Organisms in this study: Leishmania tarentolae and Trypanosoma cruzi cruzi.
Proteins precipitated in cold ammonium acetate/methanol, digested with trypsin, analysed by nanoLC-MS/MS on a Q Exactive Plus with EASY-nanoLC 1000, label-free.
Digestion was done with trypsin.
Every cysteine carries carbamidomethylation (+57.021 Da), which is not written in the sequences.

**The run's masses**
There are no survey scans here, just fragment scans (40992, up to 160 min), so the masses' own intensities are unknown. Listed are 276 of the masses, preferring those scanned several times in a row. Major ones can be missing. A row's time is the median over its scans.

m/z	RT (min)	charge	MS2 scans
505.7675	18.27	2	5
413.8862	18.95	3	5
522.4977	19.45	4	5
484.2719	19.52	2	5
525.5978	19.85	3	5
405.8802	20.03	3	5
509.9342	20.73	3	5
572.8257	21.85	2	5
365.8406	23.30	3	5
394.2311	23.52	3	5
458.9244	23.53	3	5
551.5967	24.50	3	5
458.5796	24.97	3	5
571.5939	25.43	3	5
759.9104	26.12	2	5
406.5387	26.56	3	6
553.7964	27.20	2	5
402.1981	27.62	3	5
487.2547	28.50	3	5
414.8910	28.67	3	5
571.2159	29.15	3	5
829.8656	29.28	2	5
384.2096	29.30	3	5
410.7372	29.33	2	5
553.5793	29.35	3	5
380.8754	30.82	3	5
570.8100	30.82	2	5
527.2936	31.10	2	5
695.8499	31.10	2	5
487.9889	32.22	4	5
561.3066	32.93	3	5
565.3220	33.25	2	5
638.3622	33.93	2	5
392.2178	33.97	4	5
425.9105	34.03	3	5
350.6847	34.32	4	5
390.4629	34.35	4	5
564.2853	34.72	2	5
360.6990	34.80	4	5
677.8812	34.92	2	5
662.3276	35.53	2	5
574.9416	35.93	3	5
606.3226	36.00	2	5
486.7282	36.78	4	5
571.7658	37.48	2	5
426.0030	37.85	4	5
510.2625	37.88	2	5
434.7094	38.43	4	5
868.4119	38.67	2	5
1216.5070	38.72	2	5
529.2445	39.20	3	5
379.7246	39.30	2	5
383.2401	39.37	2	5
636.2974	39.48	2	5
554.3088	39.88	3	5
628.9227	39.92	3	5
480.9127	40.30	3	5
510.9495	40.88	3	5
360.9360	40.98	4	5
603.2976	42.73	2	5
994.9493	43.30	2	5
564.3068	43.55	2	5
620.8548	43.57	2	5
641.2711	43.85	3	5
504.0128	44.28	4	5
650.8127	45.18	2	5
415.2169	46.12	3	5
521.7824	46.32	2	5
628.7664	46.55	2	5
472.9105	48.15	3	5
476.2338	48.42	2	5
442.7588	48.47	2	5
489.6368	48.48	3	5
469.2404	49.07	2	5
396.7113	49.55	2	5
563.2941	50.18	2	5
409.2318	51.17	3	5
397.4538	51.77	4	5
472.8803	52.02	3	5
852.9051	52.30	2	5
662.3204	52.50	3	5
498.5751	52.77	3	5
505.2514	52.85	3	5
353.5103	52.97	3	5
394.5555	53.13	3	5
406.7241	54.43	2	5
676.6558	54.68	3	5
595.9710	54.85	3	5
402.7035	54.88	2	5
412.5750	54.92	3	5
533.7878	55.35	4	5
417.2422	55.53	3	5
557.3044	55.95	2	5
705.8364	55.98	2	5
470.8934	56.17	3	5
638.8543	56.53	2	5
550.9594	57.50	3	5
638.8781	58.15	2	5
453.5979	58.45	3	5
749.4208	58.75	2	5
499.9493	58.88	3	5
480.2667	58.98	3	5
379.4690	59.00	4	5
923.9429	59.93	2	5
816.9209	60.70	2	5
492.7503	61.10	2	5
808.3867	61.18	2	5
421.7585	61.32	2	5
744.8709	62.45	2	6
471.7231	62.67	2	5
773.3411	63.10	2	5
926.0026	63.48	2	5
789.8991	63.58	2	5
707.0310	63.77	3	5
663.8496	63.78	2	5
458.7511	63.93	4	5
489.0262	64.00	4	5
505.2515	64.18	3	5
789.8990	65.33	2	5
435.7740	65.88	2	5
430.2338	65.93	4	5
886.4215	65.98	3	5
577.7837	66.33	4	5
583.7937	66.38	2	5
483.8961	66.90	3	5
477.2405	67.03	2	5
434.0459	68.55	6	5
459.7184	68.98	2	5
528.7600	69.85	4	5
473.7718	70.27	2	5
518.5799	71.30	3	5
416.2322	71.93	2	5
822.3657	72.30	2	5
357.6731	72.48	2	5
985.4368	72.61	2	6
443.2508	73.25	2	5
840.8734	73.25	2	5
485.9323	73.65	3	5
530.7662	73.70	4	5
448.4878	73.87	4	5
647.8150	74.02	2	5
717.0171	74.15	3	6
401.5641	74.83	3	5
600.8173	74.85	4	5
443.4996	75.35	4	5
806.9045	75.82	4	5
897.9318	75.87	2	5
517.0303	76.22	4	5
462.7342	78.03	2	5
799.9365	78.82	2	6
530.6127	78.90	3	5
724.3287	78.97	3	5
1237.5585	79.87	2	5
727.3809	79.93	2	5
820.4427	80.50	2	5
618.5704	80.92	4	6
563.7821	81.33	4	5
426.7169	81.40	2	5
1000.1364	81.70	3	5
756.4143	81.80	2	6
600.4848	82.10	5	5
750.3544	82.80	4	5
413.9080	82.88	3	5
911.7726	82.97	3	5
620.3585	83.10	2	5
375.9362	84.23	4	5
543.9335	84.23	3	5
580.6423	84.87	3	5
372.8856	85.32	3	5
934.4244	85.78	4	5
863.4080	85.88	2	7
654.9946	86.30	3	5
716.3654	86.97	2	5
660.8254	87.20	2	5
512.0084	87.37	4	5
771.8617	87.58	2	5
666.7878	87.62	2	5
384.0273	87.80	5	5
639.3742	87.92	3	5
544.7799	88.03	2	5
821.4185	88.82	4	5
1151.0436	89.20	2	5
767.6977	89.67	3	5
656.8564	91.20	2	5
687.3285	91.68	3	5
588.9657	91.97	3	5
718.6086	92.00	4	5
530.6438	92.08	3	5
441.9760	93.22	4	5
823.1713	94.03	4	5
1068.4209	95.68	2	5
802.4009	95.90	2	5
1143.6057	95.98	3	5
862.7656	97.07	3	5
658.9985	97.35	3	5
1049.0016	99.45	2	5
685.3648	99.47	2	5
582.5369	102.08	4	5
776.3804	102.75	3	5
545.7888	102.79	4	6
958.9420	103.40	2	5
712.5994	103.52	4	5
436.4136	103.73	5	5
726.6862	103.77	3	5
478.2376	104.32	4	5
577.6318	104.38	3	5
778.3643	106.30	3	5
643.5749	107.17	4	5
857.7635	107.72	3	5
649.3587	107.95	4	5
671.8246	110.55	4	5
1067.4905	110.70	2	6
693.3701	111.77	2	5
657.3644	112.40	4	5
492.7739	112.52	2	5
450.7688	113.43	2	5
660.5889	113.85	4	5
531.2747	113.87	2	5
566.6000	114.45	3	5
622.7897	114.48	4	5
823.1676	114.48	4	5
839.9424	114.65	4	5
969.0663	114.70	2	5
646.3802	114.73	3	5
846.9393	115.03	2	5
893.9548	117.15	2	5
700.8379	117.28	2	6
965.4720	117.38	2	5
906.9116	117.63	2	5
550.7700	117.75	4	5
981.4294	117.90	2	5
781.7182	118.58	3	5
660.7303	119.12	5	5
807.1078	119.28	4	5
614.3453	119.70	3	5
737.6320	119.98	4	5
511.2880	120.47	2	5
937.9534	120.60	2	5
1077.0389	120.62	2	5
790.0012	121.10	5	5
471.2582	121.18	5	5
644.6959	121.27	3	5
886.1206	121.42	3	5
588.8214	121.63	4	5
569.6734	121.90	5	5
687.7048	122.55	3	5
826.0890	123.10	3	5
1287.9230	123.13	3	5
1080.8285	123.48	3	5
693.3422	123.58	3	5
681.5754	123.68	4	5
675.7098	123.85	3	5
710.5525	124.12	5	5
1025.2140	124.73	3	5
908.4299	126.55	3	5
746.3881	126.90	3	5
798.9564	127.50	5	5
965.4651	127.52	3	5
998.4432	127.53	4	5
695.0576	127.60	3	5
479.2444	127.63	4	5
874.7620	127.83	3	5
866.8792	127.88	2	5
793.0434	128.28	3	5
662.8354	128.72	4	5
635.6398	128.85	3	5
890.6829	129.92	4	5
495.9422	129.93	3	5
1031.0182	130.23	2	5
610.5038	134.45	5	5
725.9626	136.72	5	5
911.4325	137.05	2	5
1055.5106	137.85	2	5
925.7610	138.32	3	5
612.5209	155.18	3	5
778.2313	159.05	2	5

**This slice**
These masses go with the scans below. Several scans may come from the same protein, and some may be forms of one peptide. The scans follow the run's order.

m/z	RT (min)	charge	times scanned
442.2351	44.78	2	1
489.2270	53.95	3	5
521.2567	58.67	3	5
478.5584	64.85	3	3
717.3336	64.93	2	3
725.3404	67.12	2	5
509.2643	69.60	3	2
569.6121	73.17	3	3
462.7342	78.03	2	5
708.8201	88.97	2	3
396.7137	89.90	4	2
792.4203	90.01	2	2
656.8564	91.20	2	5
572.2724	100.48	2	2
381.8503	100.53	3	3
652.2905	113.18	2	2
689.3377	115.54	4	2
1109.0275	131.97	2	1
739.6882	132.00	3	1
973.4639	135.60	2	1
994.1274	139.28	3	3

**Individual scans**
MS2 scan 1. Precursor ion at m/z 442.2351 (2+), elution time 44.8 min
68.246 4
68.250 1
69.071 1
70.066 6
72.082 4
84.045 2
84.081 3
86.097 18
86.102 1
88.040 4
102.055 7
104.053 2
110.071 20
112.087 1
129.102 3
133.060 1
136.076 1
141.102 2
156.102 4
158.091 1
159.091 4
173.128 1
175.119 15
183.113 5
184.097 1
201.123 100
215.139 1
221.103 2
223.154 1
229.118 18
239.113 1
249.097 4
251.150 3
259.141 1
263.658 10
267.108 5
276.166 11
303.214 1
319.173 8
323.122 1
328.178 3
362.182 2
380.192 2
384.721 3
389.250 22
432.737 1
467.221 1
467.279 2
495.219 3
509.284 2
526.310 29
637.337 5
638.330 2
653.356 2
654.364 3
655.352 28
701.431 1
Marked peaks: a2 at 201.123; y4 at 526.310; y5 at 655.352; y3 at 389.250; H immonium at 110.071; L/I immonium at 86.097; b2 at 229.118; y1 at 175.119; y2 at 276.166; y4++ at 263.658; y5-H2O++ at 319.173; E immonium at 102.055; y5-H2O at 637.337; internal EH at 267.108; a1 at 88.040; internal EH-H2O at 249.097; y6++ at 384.721; b4 at 495.219; internal HL at 251.150; y5++ at 328.178; internal IEH at 380.192; y4-NH3 at 509.284; E-H2O immonium at 84.045; internal IEH-H2O at 362.182; y5-NH3 at 638.330; y1-NH3 at 158.091; R-NH3 immonium at 112.087; internal EH-CO at 239.113; internal LT at 215.139; a4 at 467.221; internal HL-CO at 223.154; y2-NH3 at 259.141
Candidate: DIEHLTR
Probability: 0.99
Source protein: Rhodanese domain-containing protein (LtaPh_3035700, A0A640KTV9)

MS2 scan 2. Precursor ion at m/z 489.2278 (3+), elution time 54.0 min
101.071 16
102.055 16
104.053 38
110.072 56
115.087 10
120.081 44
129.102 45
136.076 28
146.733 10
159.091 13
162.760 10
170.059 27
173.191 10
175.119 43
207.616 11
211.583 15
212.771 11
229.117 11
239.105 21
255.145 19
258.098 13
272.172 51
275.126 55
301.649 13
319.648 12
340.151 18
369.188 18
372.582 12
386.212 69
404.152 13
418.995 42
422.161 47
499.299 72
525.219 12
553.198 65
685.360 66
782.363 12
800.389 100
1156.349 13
Marked peaks: y7 at 800.389; y4 at 499.299; y3 at 386.212; y6 at 685.360; b4 at 553.198; H immonium at 110.072; b2 at 275.126; y2 at 272.172; b3 at 422.161; y1 at 175.119; M immonium at 104.053; y2-NH3 at 255.145; y3-NH3 at 369.188; E immonium at 102.055; b3++ at 211.583; b3-H2O at 404.152; internal ID at 229.117
Candidate: HHM(+15.99)MIDGEINPR
Probability: 0.99
Source protein: Rhodanese domain-containing protein (LtaPh_3035700, A0A640KTV9)

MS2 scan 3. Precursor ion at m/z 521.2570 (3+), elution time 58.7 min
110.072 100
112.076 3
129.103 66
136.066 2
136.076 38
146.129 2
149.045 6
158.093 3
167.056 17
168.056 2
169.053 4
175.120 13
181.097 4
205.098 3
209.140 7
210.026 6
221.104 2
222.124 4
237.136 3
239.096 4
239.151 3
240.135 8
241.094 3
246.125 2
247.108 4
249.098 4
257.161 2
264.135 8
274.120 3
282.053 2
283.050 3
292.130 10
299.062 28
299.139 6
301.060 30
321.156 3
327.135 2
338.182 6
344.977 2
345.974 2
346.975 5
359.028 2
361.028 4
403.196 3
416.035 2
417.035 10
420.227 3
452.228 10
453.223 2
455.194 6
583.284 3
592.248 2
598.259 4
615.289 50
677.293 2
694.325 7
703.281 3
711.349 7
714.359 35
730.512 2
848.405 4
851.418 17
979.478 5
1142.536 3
Marked peaks: H immonium at 110.072; y4 at 615.289; Y immonium at 136.076; y5 at 714.359; y6 at 851.418; y1 at 175.120; y3 at 452.228; internal QY at 292.130; internal QY-CO at 264.135; b2-NH3 at 240.135; b5 at 711.349; b10++ at 694.325; internal HV-CO at 209.140; y2 at 338.182; internal YY-CO at 299.139; internal QYY at 455.194; y7 at 979.478; b6 at 848.405; y4-NH3 at 598.259; y8 at 1142.536; b2-H2O at 239.151; y1-NH3 at 158.093; internal HV at 237.136; b3-NH3 at 403.196; b3 at 420.227; y2-NH3 at 321.156; b4 at 583.284; b2 at 257.161; internal YY at 327.135
Candidate: KQYYQHVYNYR
Probability: 0.99
Source protein: Rhodanese domain-containing protein (LtaPh_3035700, A0A640KTV9)

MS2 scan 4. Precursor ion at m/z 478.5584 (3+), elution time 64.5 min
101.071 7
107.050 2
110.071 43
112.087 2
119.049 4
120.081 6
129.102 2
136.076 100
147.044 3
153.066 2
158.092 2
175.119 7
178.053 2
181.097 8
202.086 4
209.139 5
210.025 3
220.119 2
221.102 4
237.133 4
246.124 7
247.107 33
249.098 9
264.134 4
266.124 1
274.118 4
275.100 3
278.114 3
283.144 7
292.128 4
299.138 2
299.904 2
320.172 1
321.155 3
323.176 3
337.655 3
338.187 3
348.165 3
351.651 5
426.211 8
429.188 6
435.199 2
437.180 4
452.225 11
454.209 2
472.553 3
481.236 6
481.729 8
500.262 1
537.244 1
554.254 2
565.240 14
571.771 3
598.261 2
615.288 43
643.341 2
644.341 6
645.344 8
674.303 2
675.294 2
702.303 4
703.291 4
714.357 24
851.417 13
Compared with scan 3, the neutral mass is about 128.10 Da lighter. The peaks in common include that scan's y1, y3, y4, y5 and y6. Shifted by that mass: scan 3's b3 to 292.128 (b2 here).
Marked peaks: Y immonium at 136.076; y4 at 615.288; H immonium at 110.071; y5 at 714.357; b4-H2O at 565.240; y6 at 851.417; y3 at 452.225; y6++ at 426.211; y7-NH3++ at 481.729; y1 at 175.119; a1 at 101.071; internal YQH at 429.188; internal HV-CO at 209.139; b5-H2O++ at 351.651; b2 at 292.128; a2 at 264.134; b5-H2O at 702.303; b2-H2O at 274.118; internal HV at 237.133; b3-H2O at 437.180; precursor-H2O+++ at 472.553; internal YN at 278.114; b2-NH3 at 275.100; y2-NH3 at 321.155; y8++ at 571.771; y3-NH3 at 435.199; R-NH3 immonium at 112.087; y1-NH3 at 158.092; y4-NH3 at 598.261; y2-H2O at 320.172; internal QH at 266.124
Candidate: QYYQHVYNYR
Probability: 0.99
Source protein: Rhodanese domain-containing protein (LtaPh_3035700, A0A640KTV9)

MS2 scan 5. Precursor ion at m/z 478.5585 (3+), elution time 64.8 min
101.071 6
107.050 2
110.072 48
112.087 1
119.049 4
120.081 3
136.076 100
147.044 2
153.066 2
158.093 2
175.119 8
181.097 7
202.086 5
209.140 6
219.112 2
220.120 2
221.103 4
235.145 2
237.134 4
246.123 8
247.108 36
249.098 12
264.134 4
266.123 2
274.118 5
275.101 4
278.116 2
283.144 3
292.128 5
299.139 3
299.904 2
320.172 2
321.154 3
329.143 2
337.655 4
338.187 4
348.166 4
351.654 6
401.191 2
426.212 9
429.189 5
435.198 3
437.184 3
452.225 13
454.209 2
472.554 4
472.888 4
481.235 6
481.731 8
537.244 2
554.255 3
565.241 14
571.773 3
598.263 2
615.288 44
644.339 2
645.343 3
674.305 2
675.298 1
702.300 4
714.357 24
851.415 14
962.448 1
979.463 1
The same precursor as scan 4 and at about the same time. Recurring here: scan 4's b2, y1, y3, y4, y5, y6, y6++ and y8++.
Marked peaks: Y immonium at 136.076; H immonium at 110.072; y4 at 615.288; y5 at 714.357; y6 at 851.415; b4-H2O at 565.241; y3 at 452.225; y6++ at 426.212; y7-NH3++ at 481.731; y1 at 175.119; a1 at 101.071; b5-H2O++ at 351.654; internal HV-CO at 209.140; internal YQH at 429.189; b2 at 292.128; b2-H2O at 274.118; a2 at 264.134; precursor-H2O+++ M+1 at 472.888; b5-H2O at 702.300; precursor-H2O+++ at 472.554; b2-NH3 at 275.101; internal HV at 237.134; y8++ at 571.773; b3-H2O at 437.184; y2-NH3 at 321.154; y3-NH3 at 435.198; internal YN at 278.116; internal QH at 266.123; y4-NH3 at 598.263; y2-H2O at 320.172; y1-NH3 at 158.093; b6-H2O++ at 401.191; y7-NH3 at 962.448; R-NH3 immonium at 112.087
Candidate: QYYQHVYNYR
Probability: 0.99
Source protein: Rhodanese domain-containing protein (LtaPh_3035700, A0A640KTV9)

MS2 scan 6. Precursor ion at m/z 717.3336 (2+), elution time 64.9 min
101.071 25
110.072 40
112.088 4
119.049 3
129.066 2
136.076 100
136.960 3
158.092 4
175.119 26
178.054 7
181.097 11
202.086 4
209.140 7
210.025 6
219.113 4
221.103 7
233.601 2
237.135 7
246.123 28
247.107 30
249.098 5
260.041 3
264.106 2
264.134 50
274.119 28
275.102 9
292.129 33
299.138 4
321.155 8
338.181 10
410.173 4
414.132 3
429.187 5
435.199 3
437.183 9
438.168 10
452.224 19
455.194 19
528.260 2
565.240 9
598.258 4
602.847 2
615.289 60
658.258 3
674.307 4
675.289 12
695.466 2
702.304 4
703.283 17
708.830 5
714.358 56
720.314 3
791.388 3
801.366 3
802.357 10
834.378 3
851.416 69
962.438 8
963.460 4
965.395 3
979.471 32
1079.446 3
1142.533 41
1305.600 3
Same neutral mass as scan 4, at another charge and at about the same time. The peaks in common include scan 4's b2, y1, y3, y4, y5 and y6.
Marked peaks: Y immonium at 136.076; y6 at 851.416; y4 at 615.289; y5 at 714.358; a2 at 264.134; y8 at 1142.533; H immonium at 110.072; b2 at 292.129; y7 at 979.471; b2-H2O at 274.119; y1 at 175.119; a1 at 101.071; y3 at 452.224; b3 at 455.194; b5-NH3 at 703.283; b6-NH3 at 802.357; y2 at 338.181; b3-NH3 at 438.168; b2-NH3 at 275.102; b4-H2O at 565.240; b3-H2O at 437.183; y7-NH3 at 962.438; y2-NH3 at 321.155; internal HV-CO at 209.140; internal HV at 237.135; internal YQH at 429.187; y1-NH3 at 158.092; b5-H2O at 702.304; y4-NH3 at 598.258; R-NH3 immonium at 112.088; b6-H2O at 801.366; b5 at 720.314; y9 at 1305.600; y3-NH3 at 435.199; internal YQHV at 528.260
Candidate: QYYQHVYNYR
Probability: 0.99
Source protein: Rhodanese domain-containing protein (LtaPh_3035700, A0A640KTV9)

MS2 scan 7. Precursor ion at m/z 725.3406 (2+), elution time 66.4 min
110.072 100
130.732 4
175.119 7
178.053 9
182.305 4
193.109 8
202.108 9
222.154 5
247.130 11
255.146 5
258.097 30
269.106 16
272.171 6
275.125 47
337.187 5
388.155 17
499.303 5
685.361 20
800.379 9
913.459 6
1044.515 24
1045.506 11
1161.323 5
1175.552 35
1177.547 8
Compared with scan 2, this peptide measures about 15.99 Da lighter. The peaks in common include scan 2's b2, y1, y2, y4, y6 and y7.
Marked peaks: H immonium at 110.072; b2 at 275.125; y10 at 1175.552; y9 at 1044.515; y6 at 685.361; b3-H2O at 388.155; internal HM at 269.106; a2 at 247.130; y7 at 800.379; y1 at 175.119; y2 at 272.171; y8 at 913.459; y2-NH3 at 255.146; y4 at 499.303
Candidate: HHMMIDGEINPR
Probability: 0.99
Source protein: Rhodanese domain-containing protein (LtaPh_3035700, A0A640KTV9)

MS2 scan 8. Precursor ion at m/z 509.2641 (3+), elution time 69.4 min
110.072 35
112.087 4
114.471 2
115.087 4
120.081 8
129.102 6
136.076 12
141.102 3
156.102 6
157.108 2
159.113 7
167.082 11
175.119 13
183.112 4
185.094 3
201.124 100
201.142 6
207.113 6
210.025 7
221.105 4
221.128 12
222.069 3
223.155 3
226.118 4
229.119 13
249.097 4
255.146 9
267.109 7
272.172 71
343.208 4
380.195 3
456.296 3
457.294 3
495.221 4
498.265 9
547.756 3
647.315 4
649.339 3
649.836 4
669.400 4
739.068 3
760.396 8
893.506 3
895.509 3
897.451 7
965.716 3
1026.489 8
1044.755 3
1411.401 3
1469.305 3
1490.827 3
Relative to scan 1, this peptide measures about 642.31 Da heavier. The peaks in common include that scan's b2, b4 and y1. Moved by the same mass, divided by the ion's charge: that scan's y5++ to 649.339 (y10++ here).
Marked peaks: a2 at 201.124; y2 at 272.172; H immonium at 110.072; y1 at 175.119; b2 at 229.119; Y immonium at 136.076; y4 at 498.265; y2-NH3 at 255.146; internal EH at 267.109; internal EH-H2O at 249.097; R-NH3 immonium at 112.087; b4 at 495.221; y10++ M+1 at 649.836; y10++ at 649.339; internal IEH at 380.195; y1-H2O at 157.108
Candidate: DIEHLTRYPEPR
Probability: 0.90
Source protein: Rhodanese domain-containing protein (LtaPh_3035700, A0A640KTV9)

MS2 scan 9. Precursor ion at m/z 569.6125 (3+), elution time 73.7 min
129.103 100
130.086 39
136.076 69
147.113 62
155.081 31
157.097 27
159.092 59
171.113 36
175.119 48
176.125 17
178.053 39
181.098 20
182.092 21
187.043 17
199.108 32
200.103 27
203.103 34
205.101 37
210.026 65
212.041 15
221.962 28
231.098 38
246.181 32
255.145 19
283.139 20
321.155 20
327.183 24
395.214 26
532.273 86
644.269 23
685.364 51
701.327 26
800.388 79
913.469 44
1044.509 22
Compared with scan 7, the neutral mass is about 257.15 Da heavier. Recurring here: scan 7's y1, y6, y7, y8 and y9. Moved by the same mass: scan 7's b2 to 532.273 (b4 here).
Marked peaks: b4 at 532.273; y7 at 800.388; y6 at 685.364; y1 at 175.119; y8 at 913.469; b3 at 395.214; y9 at 1044.509; y2-NH3 at 255.145
Candidate: TRHHMMIDGEINPR
Probability: 0.99
Source protein: Rhodanese domain-containing protein (LtaPh_3035700, A0A640KTV9)

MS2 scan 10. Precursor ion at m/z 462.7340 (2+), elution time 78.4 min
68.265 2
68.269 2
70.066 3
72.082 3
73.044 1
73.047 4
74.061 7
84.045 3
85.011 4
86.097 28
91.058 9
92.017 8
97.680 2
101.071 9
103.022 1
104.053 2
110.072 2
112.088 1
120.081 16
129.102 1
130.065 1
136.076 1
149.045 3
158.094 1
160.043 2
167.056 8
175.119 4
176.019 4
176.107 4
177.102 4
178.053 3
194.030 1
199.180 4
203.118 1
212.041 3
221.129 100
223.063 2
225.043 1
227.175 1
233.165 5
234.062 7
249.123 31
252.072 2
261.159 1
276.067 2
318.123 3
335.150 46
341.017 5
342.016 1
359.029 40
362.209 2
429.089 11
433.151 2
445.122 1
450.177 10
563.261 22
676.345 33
Marked peaks: a2 at 221.129; y2 at 335.150; y5 at 676.345; b2 at 249.123; L/I immonium at 86.097; y4 at 563.261; F immonium at 120.081; y3 at 450.177; a1 at 74.061; internal FI-CO at 233.165; y1 at 175.119; internal II-CO at 199.180; y2-NH3 at 318.123; y3-NH3 at 433.151; internal DC at 276.067; b3 at 362.209; internal II at 227.175; y1-NH3 at 158.094; internal FI at 261.159; R-NH3 immonium at 112.088
Candidate: TFIIDCR
Probability: 0.99
Source protein: Rhodanese domain-containing protein (LtaPh_3035700, A0A640KTV9)

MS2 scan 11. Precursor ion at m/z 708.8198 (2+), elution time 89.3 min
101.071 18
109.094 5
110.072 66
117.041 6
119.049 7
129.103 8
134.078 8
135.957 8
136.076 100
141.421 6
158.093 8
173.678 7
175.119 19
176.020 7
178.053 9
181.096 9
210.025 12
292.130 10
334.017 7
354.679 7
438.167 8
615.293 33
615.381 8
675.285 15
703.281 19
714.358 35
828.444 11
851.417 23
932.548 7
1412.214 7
Against scan 6, this peptide measures about 17.03 Da lighter. The peaks in common include that scan's y1, y4, y5 and y6. Moved by the same mass: that scan's b3 to 438.167, b5 to 703.281.
Marked peaks: Y immonium at 136.076; H immonium at 110.072; y5 at 714.358; y4 at 615.293; y6 at 851.417; b5 at 703.281; y1 at 175.119; Q immonium at 101.071; a5 at 675.285; internal YQ at 292.130; b3 at 438.167; y1-NH3 at 158.093
Candidate: (-17.03)-QYYQHVYNYR
Probability: 0.99
Source protein: Rhodanese domain-containing protein (LtaPh_3035700, A0A640KTV9)

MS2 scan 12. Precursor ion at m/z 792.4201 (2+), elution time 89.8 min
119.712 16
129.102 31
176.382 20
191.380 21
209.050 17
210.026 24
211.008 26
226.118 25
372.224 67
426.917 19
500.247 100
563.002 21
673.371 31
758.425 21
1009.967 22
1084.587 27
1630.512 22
Marked peaks: b4 at 500.247; y3 at 372.224; y1-H2O at 129.102; y6 at 673.371; y9 at 1084.587; internal PQ at 226.118
Candidate: DRLDPWKGPFPQK
Probability: 0.90
Source protein: Rhodanese domain-containing protein (LtaPh_3035700, A0A640KTV9)

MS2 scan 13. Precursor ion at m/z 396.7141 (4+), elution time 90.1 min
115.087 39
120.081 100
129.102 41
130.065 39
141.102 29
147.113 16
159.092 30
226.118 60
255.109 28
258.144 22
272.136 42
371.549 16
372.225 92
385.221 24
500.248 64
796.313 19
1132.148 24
Marked peaks: F immonium at 120.081; y3 at 372.225; b4 at 500.248; internal PQ at 226.118; b2 at 272.136; y1-H2O at 129.102; W immonium at 159.092; b2-NH3 at 255.109; b3 at 385.221; y2-NH3 at 258.144; y1 at 147.113
Candidate: DRLDPWKGPFPQK
Probability: 0.90
Source protein: Rhodanese domain-containing protein (LtaPh_3035700, A0A640KTV9)

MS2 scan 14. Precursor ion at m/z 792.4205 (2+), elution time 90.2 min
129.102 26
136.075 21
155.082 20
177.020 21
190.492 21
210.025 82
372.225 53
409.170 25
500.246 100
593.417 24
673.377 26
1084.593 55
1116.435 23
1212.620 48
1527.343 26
The same precursor as scan 12 and at about the same time. Recurring here: that scan's b4, y3, y6 and y9.
Marked peaks: b4 at 500.246; y9 at 1084.593; y3 at 372.225; b10 at 1212.620; y6 at 673.377; y1-H2O at 129.102; internal GP at 155.082
Candidate: DRLDPWKGPFPQK
Probability: 0.90
Source protein: Rhodanese domain-containing protein (LtaPh_3035700, A0A640KTV9)

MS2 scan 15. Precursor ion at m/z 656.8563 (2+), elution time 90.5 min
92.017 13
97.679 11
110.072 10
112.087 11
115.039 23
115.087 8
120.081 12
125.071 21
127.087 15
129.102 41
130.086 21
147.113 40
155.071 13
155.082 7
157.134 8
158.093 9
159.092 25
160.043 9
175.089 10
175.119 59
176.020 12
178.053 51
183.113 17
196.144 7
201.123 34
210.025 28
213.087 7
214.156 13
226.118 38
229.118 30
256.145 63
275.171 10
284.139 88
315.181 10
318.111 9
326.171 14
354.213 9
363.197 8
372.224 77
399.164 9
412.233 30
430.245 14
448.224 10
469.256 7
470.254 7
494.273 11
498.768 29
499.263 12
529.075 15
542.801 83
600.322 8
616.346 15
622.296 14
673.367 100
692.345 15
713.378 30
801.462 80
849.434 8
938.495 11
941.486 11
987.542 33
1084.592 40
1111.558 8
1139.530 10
Compared with scan 12, this peptide measures about 271.13 Da lighter. Recurring here: scan 12's y3, y6 and y9. Moved by the same mass: scan 12's b4 to 229.118 (b2 here).
Marked peaks: y6 at 673.367; internal PW at 284.139; y9++ at 542.801; y7 at 801.462; y3 at 372.224; internal PW-CO at 256.145; y1-H2O at 129.102; y9 at 1084.592; y1 at 147.113; internal PQ at 226.118; a2 at 201.123; y8 at 987.542; b2 at 229.118; internal PWK at 412.233; internal PWKGPF at 713.378; W immonium at 159.092; y1-NH3 at 130.086; y5 at 616.346; internal GP-CO at 127.087; internal KGPF at 430.245; b3 at 326.171; F immonium at 120.081; b8 at 941.486; y8++ at 494.273; internal WK at 315.181; y2 at 275.171; y3-H2O at 354.213; internal DPW at 399.164; internal GP at 155.082; internal PWKG at 469.256; internal DP at 213.087
Candidate: LDPWKGPFPQK
Probability: 0.99
Source protein: Rhodanese domain-containing protein (LtaPh_3035700, A0A640KTV9)

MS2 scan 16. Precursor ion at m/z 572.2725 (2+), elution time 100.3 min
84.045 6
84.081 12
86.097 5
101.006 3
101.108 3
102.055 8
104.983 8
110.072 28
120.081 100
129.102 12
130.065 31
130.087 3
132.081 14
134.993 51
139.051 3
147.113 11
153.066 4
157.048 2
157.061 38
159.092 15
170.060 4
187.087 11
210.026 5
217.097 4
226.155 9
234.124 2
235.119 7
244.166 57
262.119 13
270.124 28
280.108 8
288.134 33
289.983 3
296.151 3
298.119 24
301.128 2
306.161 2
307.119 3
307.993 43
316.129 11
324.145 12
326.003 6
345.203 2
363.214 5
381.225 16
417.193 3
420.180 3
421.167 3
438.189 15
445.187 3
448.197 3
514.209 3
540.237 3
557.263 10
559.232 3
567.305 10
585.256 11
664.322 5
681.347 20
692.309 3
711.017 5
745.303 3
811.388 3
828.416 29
Marked peaks: F immonium at 120.081; y2 at 244.166; a2 at 288.134; y6 at 828.416; H immonium at 110.072; b2-H2O at 298.119; y5 at 681.347; y3 at 381.225; internal NWH at 438.189; W immonium at 159.092; internal FN at 262.119; internal WH at 324.145; y1-H2O at 129.102; K-NH3 immonium at 84.081; y1 at 147.113; b2 at 316.129; internal FNWH at 585.256; y4 at 567.305; y2-H2O at 226.155; a1 at 102.055; internal HP at 235.119; E-H2O immonium at 84.045; y5-NH3 at 664.322; y3-H2O at 363.214; y6-NH3 at 811.388; y1-NH3 at 130.087; b4-H2O at 559.232; internal WFN at 448.197; K immonium at 101.108; b3-H2O at 445.187; internal WH-CO at 296.151; b5-H2O at 745.303; internal NW at 301.128; internal FN-CO at 234.124
Candidate: EWFNWHPK
Probability: 0.99
Source protein: Rhodanese domain-containing protein (LtaPh_3035700, A0A640KTV9)

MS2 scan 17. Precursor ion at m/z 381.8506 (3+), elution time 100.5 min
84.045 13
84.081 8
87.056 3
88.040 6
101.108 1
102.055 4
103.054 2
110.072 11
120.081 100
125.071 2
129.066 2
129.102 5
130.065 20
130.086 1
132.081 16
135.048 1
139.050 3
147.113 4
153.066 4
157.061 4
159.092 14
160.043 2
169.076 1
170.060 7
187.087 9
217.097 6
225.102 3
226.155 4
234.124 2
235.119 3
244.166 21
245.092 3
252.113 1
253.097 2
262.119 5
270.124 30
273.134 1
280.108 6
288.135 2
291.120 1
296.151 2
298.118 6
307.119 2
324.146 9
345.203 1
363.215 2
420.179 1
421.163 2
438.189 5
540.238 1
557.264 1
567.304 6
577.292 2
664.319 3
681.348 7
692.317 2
Same neutral mass as scan 16, at another charge and at about the same time. Shared peaks include that scan's y1, y2, y4 and y5.
Marked peaks: F immonium at 120.081; y2 at 244.166; W immonium at 159.092; E-H2O immonium at 84.045; H immonium at 110.072; internal WH at 324.146; K-NH3 immonium at 84.081; y5 at 681.348; b2-H2O at 298.118; y4 at 567.304; internal FN at 262.119; y1-H2O at 129.102; internal NWH at 438.189; a1 at 102.055; y2-H2O at 226.155; y1 at 147.113; N immonium at 87.056; y5-NH3 at 664.319; internal HP at 235.119; internal FN-CO at 234.124; a2 at 288.135; internal WH-CO at 296.151; y3-H2O at 363.215; y1-NH3 at 130.086; K immonium at 101.108
Candidate: EWFNWHPK
Probability: 0.99
Source protein: Rhodanese domain-containing protein (LtaPh_3035700, A0A640KTV9)

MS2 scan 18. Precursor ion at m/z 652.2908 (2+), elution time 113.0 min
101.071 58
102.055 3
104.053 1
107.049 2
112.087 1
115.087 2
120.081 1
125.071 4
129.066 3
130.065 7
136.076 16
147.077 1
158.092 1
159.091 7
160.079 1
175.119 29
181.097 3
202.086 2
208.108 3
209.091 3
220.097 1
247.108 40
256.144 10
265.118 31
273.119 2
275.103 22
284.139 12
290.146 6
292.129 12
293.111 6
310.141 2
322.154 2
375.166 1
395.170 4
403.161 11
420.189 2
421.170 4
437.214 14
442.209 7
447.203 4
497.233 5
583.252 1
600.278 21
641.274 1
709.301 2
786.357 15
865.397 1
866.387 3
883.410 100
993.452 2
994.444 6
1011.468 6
Marked peaks: y6 at 883.410; Q immonium at 101.071; a2 at 265.118; y1 at 175.119; b2-H2O at 275.103; y4 at 600.278; Y immonium at 136.076; y5 at 786.357; y3 at 437.214; internal PW at 284.139; y4-NH3++ at 292.129; b3-H2O at 403.161; internal PW-CO at 256.144; W immonium at 159.091; y6++ at 442.209; y7-NH3 at 994.444; y2 at 290.146; y7 at 1011.468; b2 at 293.111; y7-H2O++ at 497.233; b3 at 421.170; internal PWY at 447.203; a1 at 102.055; y6-NH3 at 866.387; y3-NH3 at 420.189; y2-NH3 at 273.119; y7-H2O at 993.452; internal PWYFD at 709.301; R-NH3 immonium at 112.087; y1-NH3 at 158.092; y4-NH3 at 583.252; y6-H2O at 865.397; F immonium at 120.081
Candidate: EYQPWYFDR
Probability: 0.99
Source protein: Rhodanese domain-containing protein (LtaPh_3035700, A0A640KTV9)

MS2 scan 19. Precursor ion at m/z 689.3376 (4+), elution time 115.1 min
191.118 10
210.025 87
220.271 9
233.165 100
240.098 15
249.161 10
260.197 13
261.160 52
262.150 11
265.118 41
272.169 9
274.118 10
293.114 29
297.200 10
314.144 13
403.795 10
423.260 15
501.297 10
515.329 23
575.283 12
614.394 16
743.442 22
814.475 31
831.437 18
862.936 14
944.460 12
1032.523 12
Marked peaks: a2 at 233.165; b2 at 261.160; y3 at 423.260; y14++ at 862.936; y2 at 260.197; internal QGQ at 314.144; y15++ at 944.460; y8 at 1032.523
Candidate: FLYEQGQYAAYHHLLCHQAYLK as its M+1 isotope
Probability: 0.90
Source protein: Rhodanese domain-containing protein (LtaPh_3035700, A0A640KTV9)

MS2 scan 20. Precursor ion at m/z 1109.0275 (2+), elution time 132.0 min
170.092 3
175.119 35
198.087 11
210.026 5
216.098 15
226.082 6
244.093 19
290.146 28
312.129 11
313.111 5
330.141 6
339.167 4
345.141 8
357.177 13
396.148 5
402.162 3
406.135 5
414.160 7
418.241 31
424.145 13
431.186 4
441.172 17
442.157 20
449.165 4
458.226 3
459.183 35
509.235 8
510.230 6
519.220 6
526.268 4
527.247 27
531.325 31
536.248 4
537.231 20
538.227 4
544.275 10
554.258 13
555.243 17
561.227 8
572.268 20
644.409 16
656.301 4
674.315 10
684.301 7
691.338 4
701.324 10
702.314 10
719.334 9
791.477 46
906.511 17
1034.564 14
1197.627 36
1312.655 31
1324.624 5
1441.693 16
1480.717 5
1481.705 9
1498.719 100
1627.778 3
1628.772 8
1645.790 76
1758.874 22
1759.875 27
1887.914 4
Marked peaks: y12 at 1498.719; y13 at 1645.790; y6 at 791.477; y9 at 1197.627; y1 at 175.119; b5 at 459.183; y4 at 531.325; y3 at 418.241; y10 at 1312.655; y2 at 290.146; y14 M+1 at 1759.875; y14 at 1758.874; b5-NH3 at 442.157; b6 at 572.268; internal NE at 244.093; y7 at 906.511; b6-NH3 at 555.243; b5-H2O at 441.172; y11 at 1441.693; y5 at 644.409; b3 at 216.098; y8 at 1034.564; internal NEL at 357.177; b6-H2O at 554.258; b4-H2O at 312.129; b3-H2O at 198.087; a6 at 544.275; b7-NH3 at 702.314; b7-H2O at 701.324; b7 at 719.334; internal TNE at 345.141; y13-NH3 at 1628.772; b4 at 330.141; internal NE-H2O at 226.082; b4-NH3 at 313.111; y12-H2O at 1480.717; internal NEL-H2O at 339.167; a5 at 431.186; internal FGED at 449.165; y15 at 1887.914; a7 at 691.338; y13-H2O at 1627.778; internal TNEL at 458.226; internal GTNE at 402.162
Candidate: GGTNELFGEDYQDFLLKDR
Probability: 0.99
Source protein: Rhodanese domain-containing protein (LtaPh_3035700, A0A640KTV9)

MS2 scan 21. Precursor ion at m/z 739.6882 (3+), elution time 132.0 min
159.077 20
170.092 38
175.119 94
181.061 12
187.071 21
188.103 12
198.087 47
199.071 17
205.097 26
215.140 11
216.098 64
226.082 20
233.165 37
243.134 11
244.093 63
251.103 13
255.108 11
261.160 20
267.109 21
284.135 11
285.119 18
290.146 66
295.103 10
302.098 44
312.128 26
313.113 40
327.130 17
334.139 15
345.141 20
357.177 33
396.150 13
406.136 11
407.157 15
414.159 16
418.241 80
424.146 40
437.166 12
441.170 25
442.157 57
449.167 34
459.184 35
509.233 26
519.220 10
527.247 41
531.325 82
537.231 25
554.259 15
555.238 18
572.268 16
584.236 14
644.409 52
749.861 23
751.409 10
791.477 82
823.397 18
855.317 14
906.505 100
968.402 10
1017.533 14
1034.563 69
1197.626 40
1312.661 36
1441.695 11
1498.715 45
Same neutral mass as scan 20, in a different charge state and at about the same time. Shared peaks include that scan's y5, y6, y7, y8, y9, y10, y11 and y12.
Marked peaks: y7 at 906.505; y1 at 175.119; y4 at 531.325; y6 at 791.477; y3 at 418.241; y8 at 1034.563; y2 at 290.146; b3 at 216.098; internal NE at 244.093; b5-NH3 at 442.157; y5 at 644.409; b3-H2O at 198.087; y12 at 1498.715; internal GED at 302.098; y9 at 1197.626; b4-NH3 at 313.113; internal LF-CO at 233.165; y10 at 1312.661; b5 at 459.184; internal FGED at 449.167; internal NEL at 357.177; internal FG at 205.097; b4-H2O at 312.128; b5-H2O at 441.170; y12++ at 749.861; internal GE at 187.071; internal GT at 159.077; internal TNE at 345.141; internal LF at 261.160; internal NE-H2O at 226.082; y13++ at 823.397; b6-NH3 at 555.238; internal TNE-H2O at 327.130; b6 at 572.268; internal FGE at 334.139; internal DYQ at 407.157; b6-H2O at 554.259; y8-NH3 at 1017.533; a3 at 188.103; internal EL-CO at 215.140; internal EL at 243.134; y11 at 1441.695
Candidate: GGTNELFGEDYQDFLLKDR
Probability: 0.99
Source protein: Rhodanese domain-containing protein (LtaPh_3035700, A0A640KTV9)

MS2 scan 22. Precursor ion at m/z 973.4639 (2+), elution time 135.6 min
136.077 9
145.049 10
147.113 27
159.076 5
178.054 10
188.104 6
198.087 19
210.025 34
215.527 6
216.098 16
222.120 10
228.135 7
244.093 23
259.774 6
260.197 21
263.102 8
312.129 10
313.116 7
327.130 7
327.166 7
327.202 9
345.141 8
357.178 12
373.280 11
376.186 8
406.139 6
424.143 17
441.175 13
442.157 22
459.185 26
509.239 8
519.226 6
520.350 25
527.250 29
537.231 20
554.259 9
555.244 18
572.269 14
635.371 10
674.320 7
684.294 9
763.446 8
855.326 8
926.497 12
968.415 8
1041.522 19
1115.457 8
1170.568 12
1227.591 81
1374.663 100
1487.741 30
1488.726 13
Compared with scan 20, this peptide measures about 271.13 Da lighter. Recurring here: that scan's b3, b5 and b6. Moved by the same mass: that scan's y3 to 147.113 (y1 here), y4 to 260.197 (y2 here), y5 to 373.280 (y3 here), y6 to 520.350 (y4 here), y7 to 635.371 (y5 here).
Marked peaks: y11 at 1374.663; y10 at 1227.591; y12 at 1487.741; y1 at 147.113; b5 at 459.185; y4 at 520.350; internal NE at 244.093; b5-NH3 at 442.157; y2 at 260.197; y8 at 1041.522; b3-H2O at 198.087; b6-NH3 at 555.244; b3 at 216.098; b6 at 572.269; b5-H2O at 441.175; y7 at 926.497; y9 at 1170.568; internal NEL at 357.178; y3 at 373.280; y5 at 635.371; b4-H2O at 312.129; Y immonium at 136.077; b6-H2O at 554.259; internal DFL at 376.186; internal DF at 263.102; internal TNE at 345.141; internal TNE-H2O at 327.130; b4-NH3 at 313.116; a3 at 188.104; internal GT at 159.076
Candidate: GGTNELFGEDYQDFLLK
Probability: 0.99
Source protein: Rhodanese domain-containing protein (LtaPh_3035700, A0A640KTV9)

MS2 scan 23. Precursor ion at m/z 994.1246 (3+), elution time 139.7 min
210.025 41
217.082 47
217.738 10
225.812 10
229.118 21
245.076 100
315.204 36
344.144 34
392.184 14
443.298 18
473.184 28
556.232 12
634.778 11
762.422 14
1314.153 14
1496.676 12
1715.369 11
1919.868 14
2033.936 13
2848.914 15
Marked peaks: b2 at 245.076; a2 at 217.082; y3 at 315.204; b3 at 344.144; b4 at 473.184; internal EV at 229.118; y4 at 443.298; y16 at 1919.868; internal VEY at 392.184; y7 at 762.422
Candidate: DEVEYALQLTNDEFQEMYGFDKPAK
Probability: 0.90
Source protein: Rhodanese domain-containing protein (LtaPh_3035700, A0A640KTV9)

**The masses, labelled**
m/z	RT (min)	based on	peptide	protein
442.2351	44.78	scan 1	DIEHLTR	Rhodanese domain-containing protein (A0A640KTV9)
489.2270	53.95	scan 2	HHM(+15.99)MIDGEINPR	Rhodanese domain-containing protein (A0A640KTV9)
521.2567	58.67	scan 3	KQYYQHVYNYR	Rhodanese domain-containing protein (A0A640KTV9)
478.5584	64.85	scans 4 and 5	QYYQHVYNYR	Rhodanese domain-containing protein (A0A640KTV9)
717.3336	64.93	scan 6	QYYQHVYNYR	Rhodanese domain-containing protein (A0A640KTV9)
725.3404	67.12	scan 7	HHMMIDGEINPR	Rhodanese domain-containing protein (A0A640KTV9)
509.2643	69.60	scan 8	DIEHLTRYPEPR	Rhodanese domain-containing protein (A0A640KTV9)
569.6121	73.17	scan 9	TRHHMMIDGEINPR	Rhodanese domain-containing protein (A0A640KTV9)
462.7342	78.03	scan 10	TFIIDCR	Rhodanese domain-containing protein (A0A640KTV9)
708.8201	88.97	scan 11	(-17.03)-QYYQHVYNYR	Rhodanese domain-containing protein (A0A640KTV9)
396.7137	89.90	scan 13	DRLDPWKGPFPQK	Rhodanese domain-containing protein (A0A640KTV9)
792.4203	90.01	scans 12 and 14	DRLDPWKGPFPQK	Rhodanese domain-containing protein (A0A640KTV9)
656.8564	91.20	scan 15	LDPWKGPFPQK	Rhodanese domain-containing protein (A0A640KTV9)
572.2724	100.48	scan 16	EWFNWHPK	Rhodanese domain-containing protein (A0A640KTV9)
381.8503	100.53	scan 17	EWFNWHPK	Rhodanese domain-containing protein (A0A640KTV9)
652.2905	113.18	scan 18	EYQPWYFDR	Rhodanese domain-containing protein (A0A640KTV9)
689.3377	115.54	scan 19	FLYEQGQYAAYHHLLCHQAYLK as its M+1 isotope	Rhodanese domain-containing protein (A0A640KTV9)
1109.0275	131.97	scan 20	GGTNELFGEDYQDFLLKDR	Rhodanese domain-containing protein (A0A640KTV9)
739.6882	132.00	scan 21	GGTNELFGEDYQDFLLKDR	Rhodanese domain-containing protein (A0A640KTV9)
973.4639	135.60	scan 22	GGTNELFGEDYQDFLLK	Rhodanese domain-containing protein (A0A640KTV9)
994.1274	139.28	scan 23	DEVEYALQLTNDEFQEMYGFDKPAK	Rhodanese domain-containing protein (A0A640KTV9)

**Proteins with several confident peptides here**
- Scans 1, 2, 3, 4, 5, 6, 7, 8, 9, 10, 11, 12, 13, 14, 15, 16, 17, 18, 19, 20, 21, 22 and 23: 15 peptides of Rhodanese domain-containing protein (LtaPh_3035700, A0A640KTV9). These scans cover residues 14-44, 47-87, 106-130 and 153-193 of its 247 residues.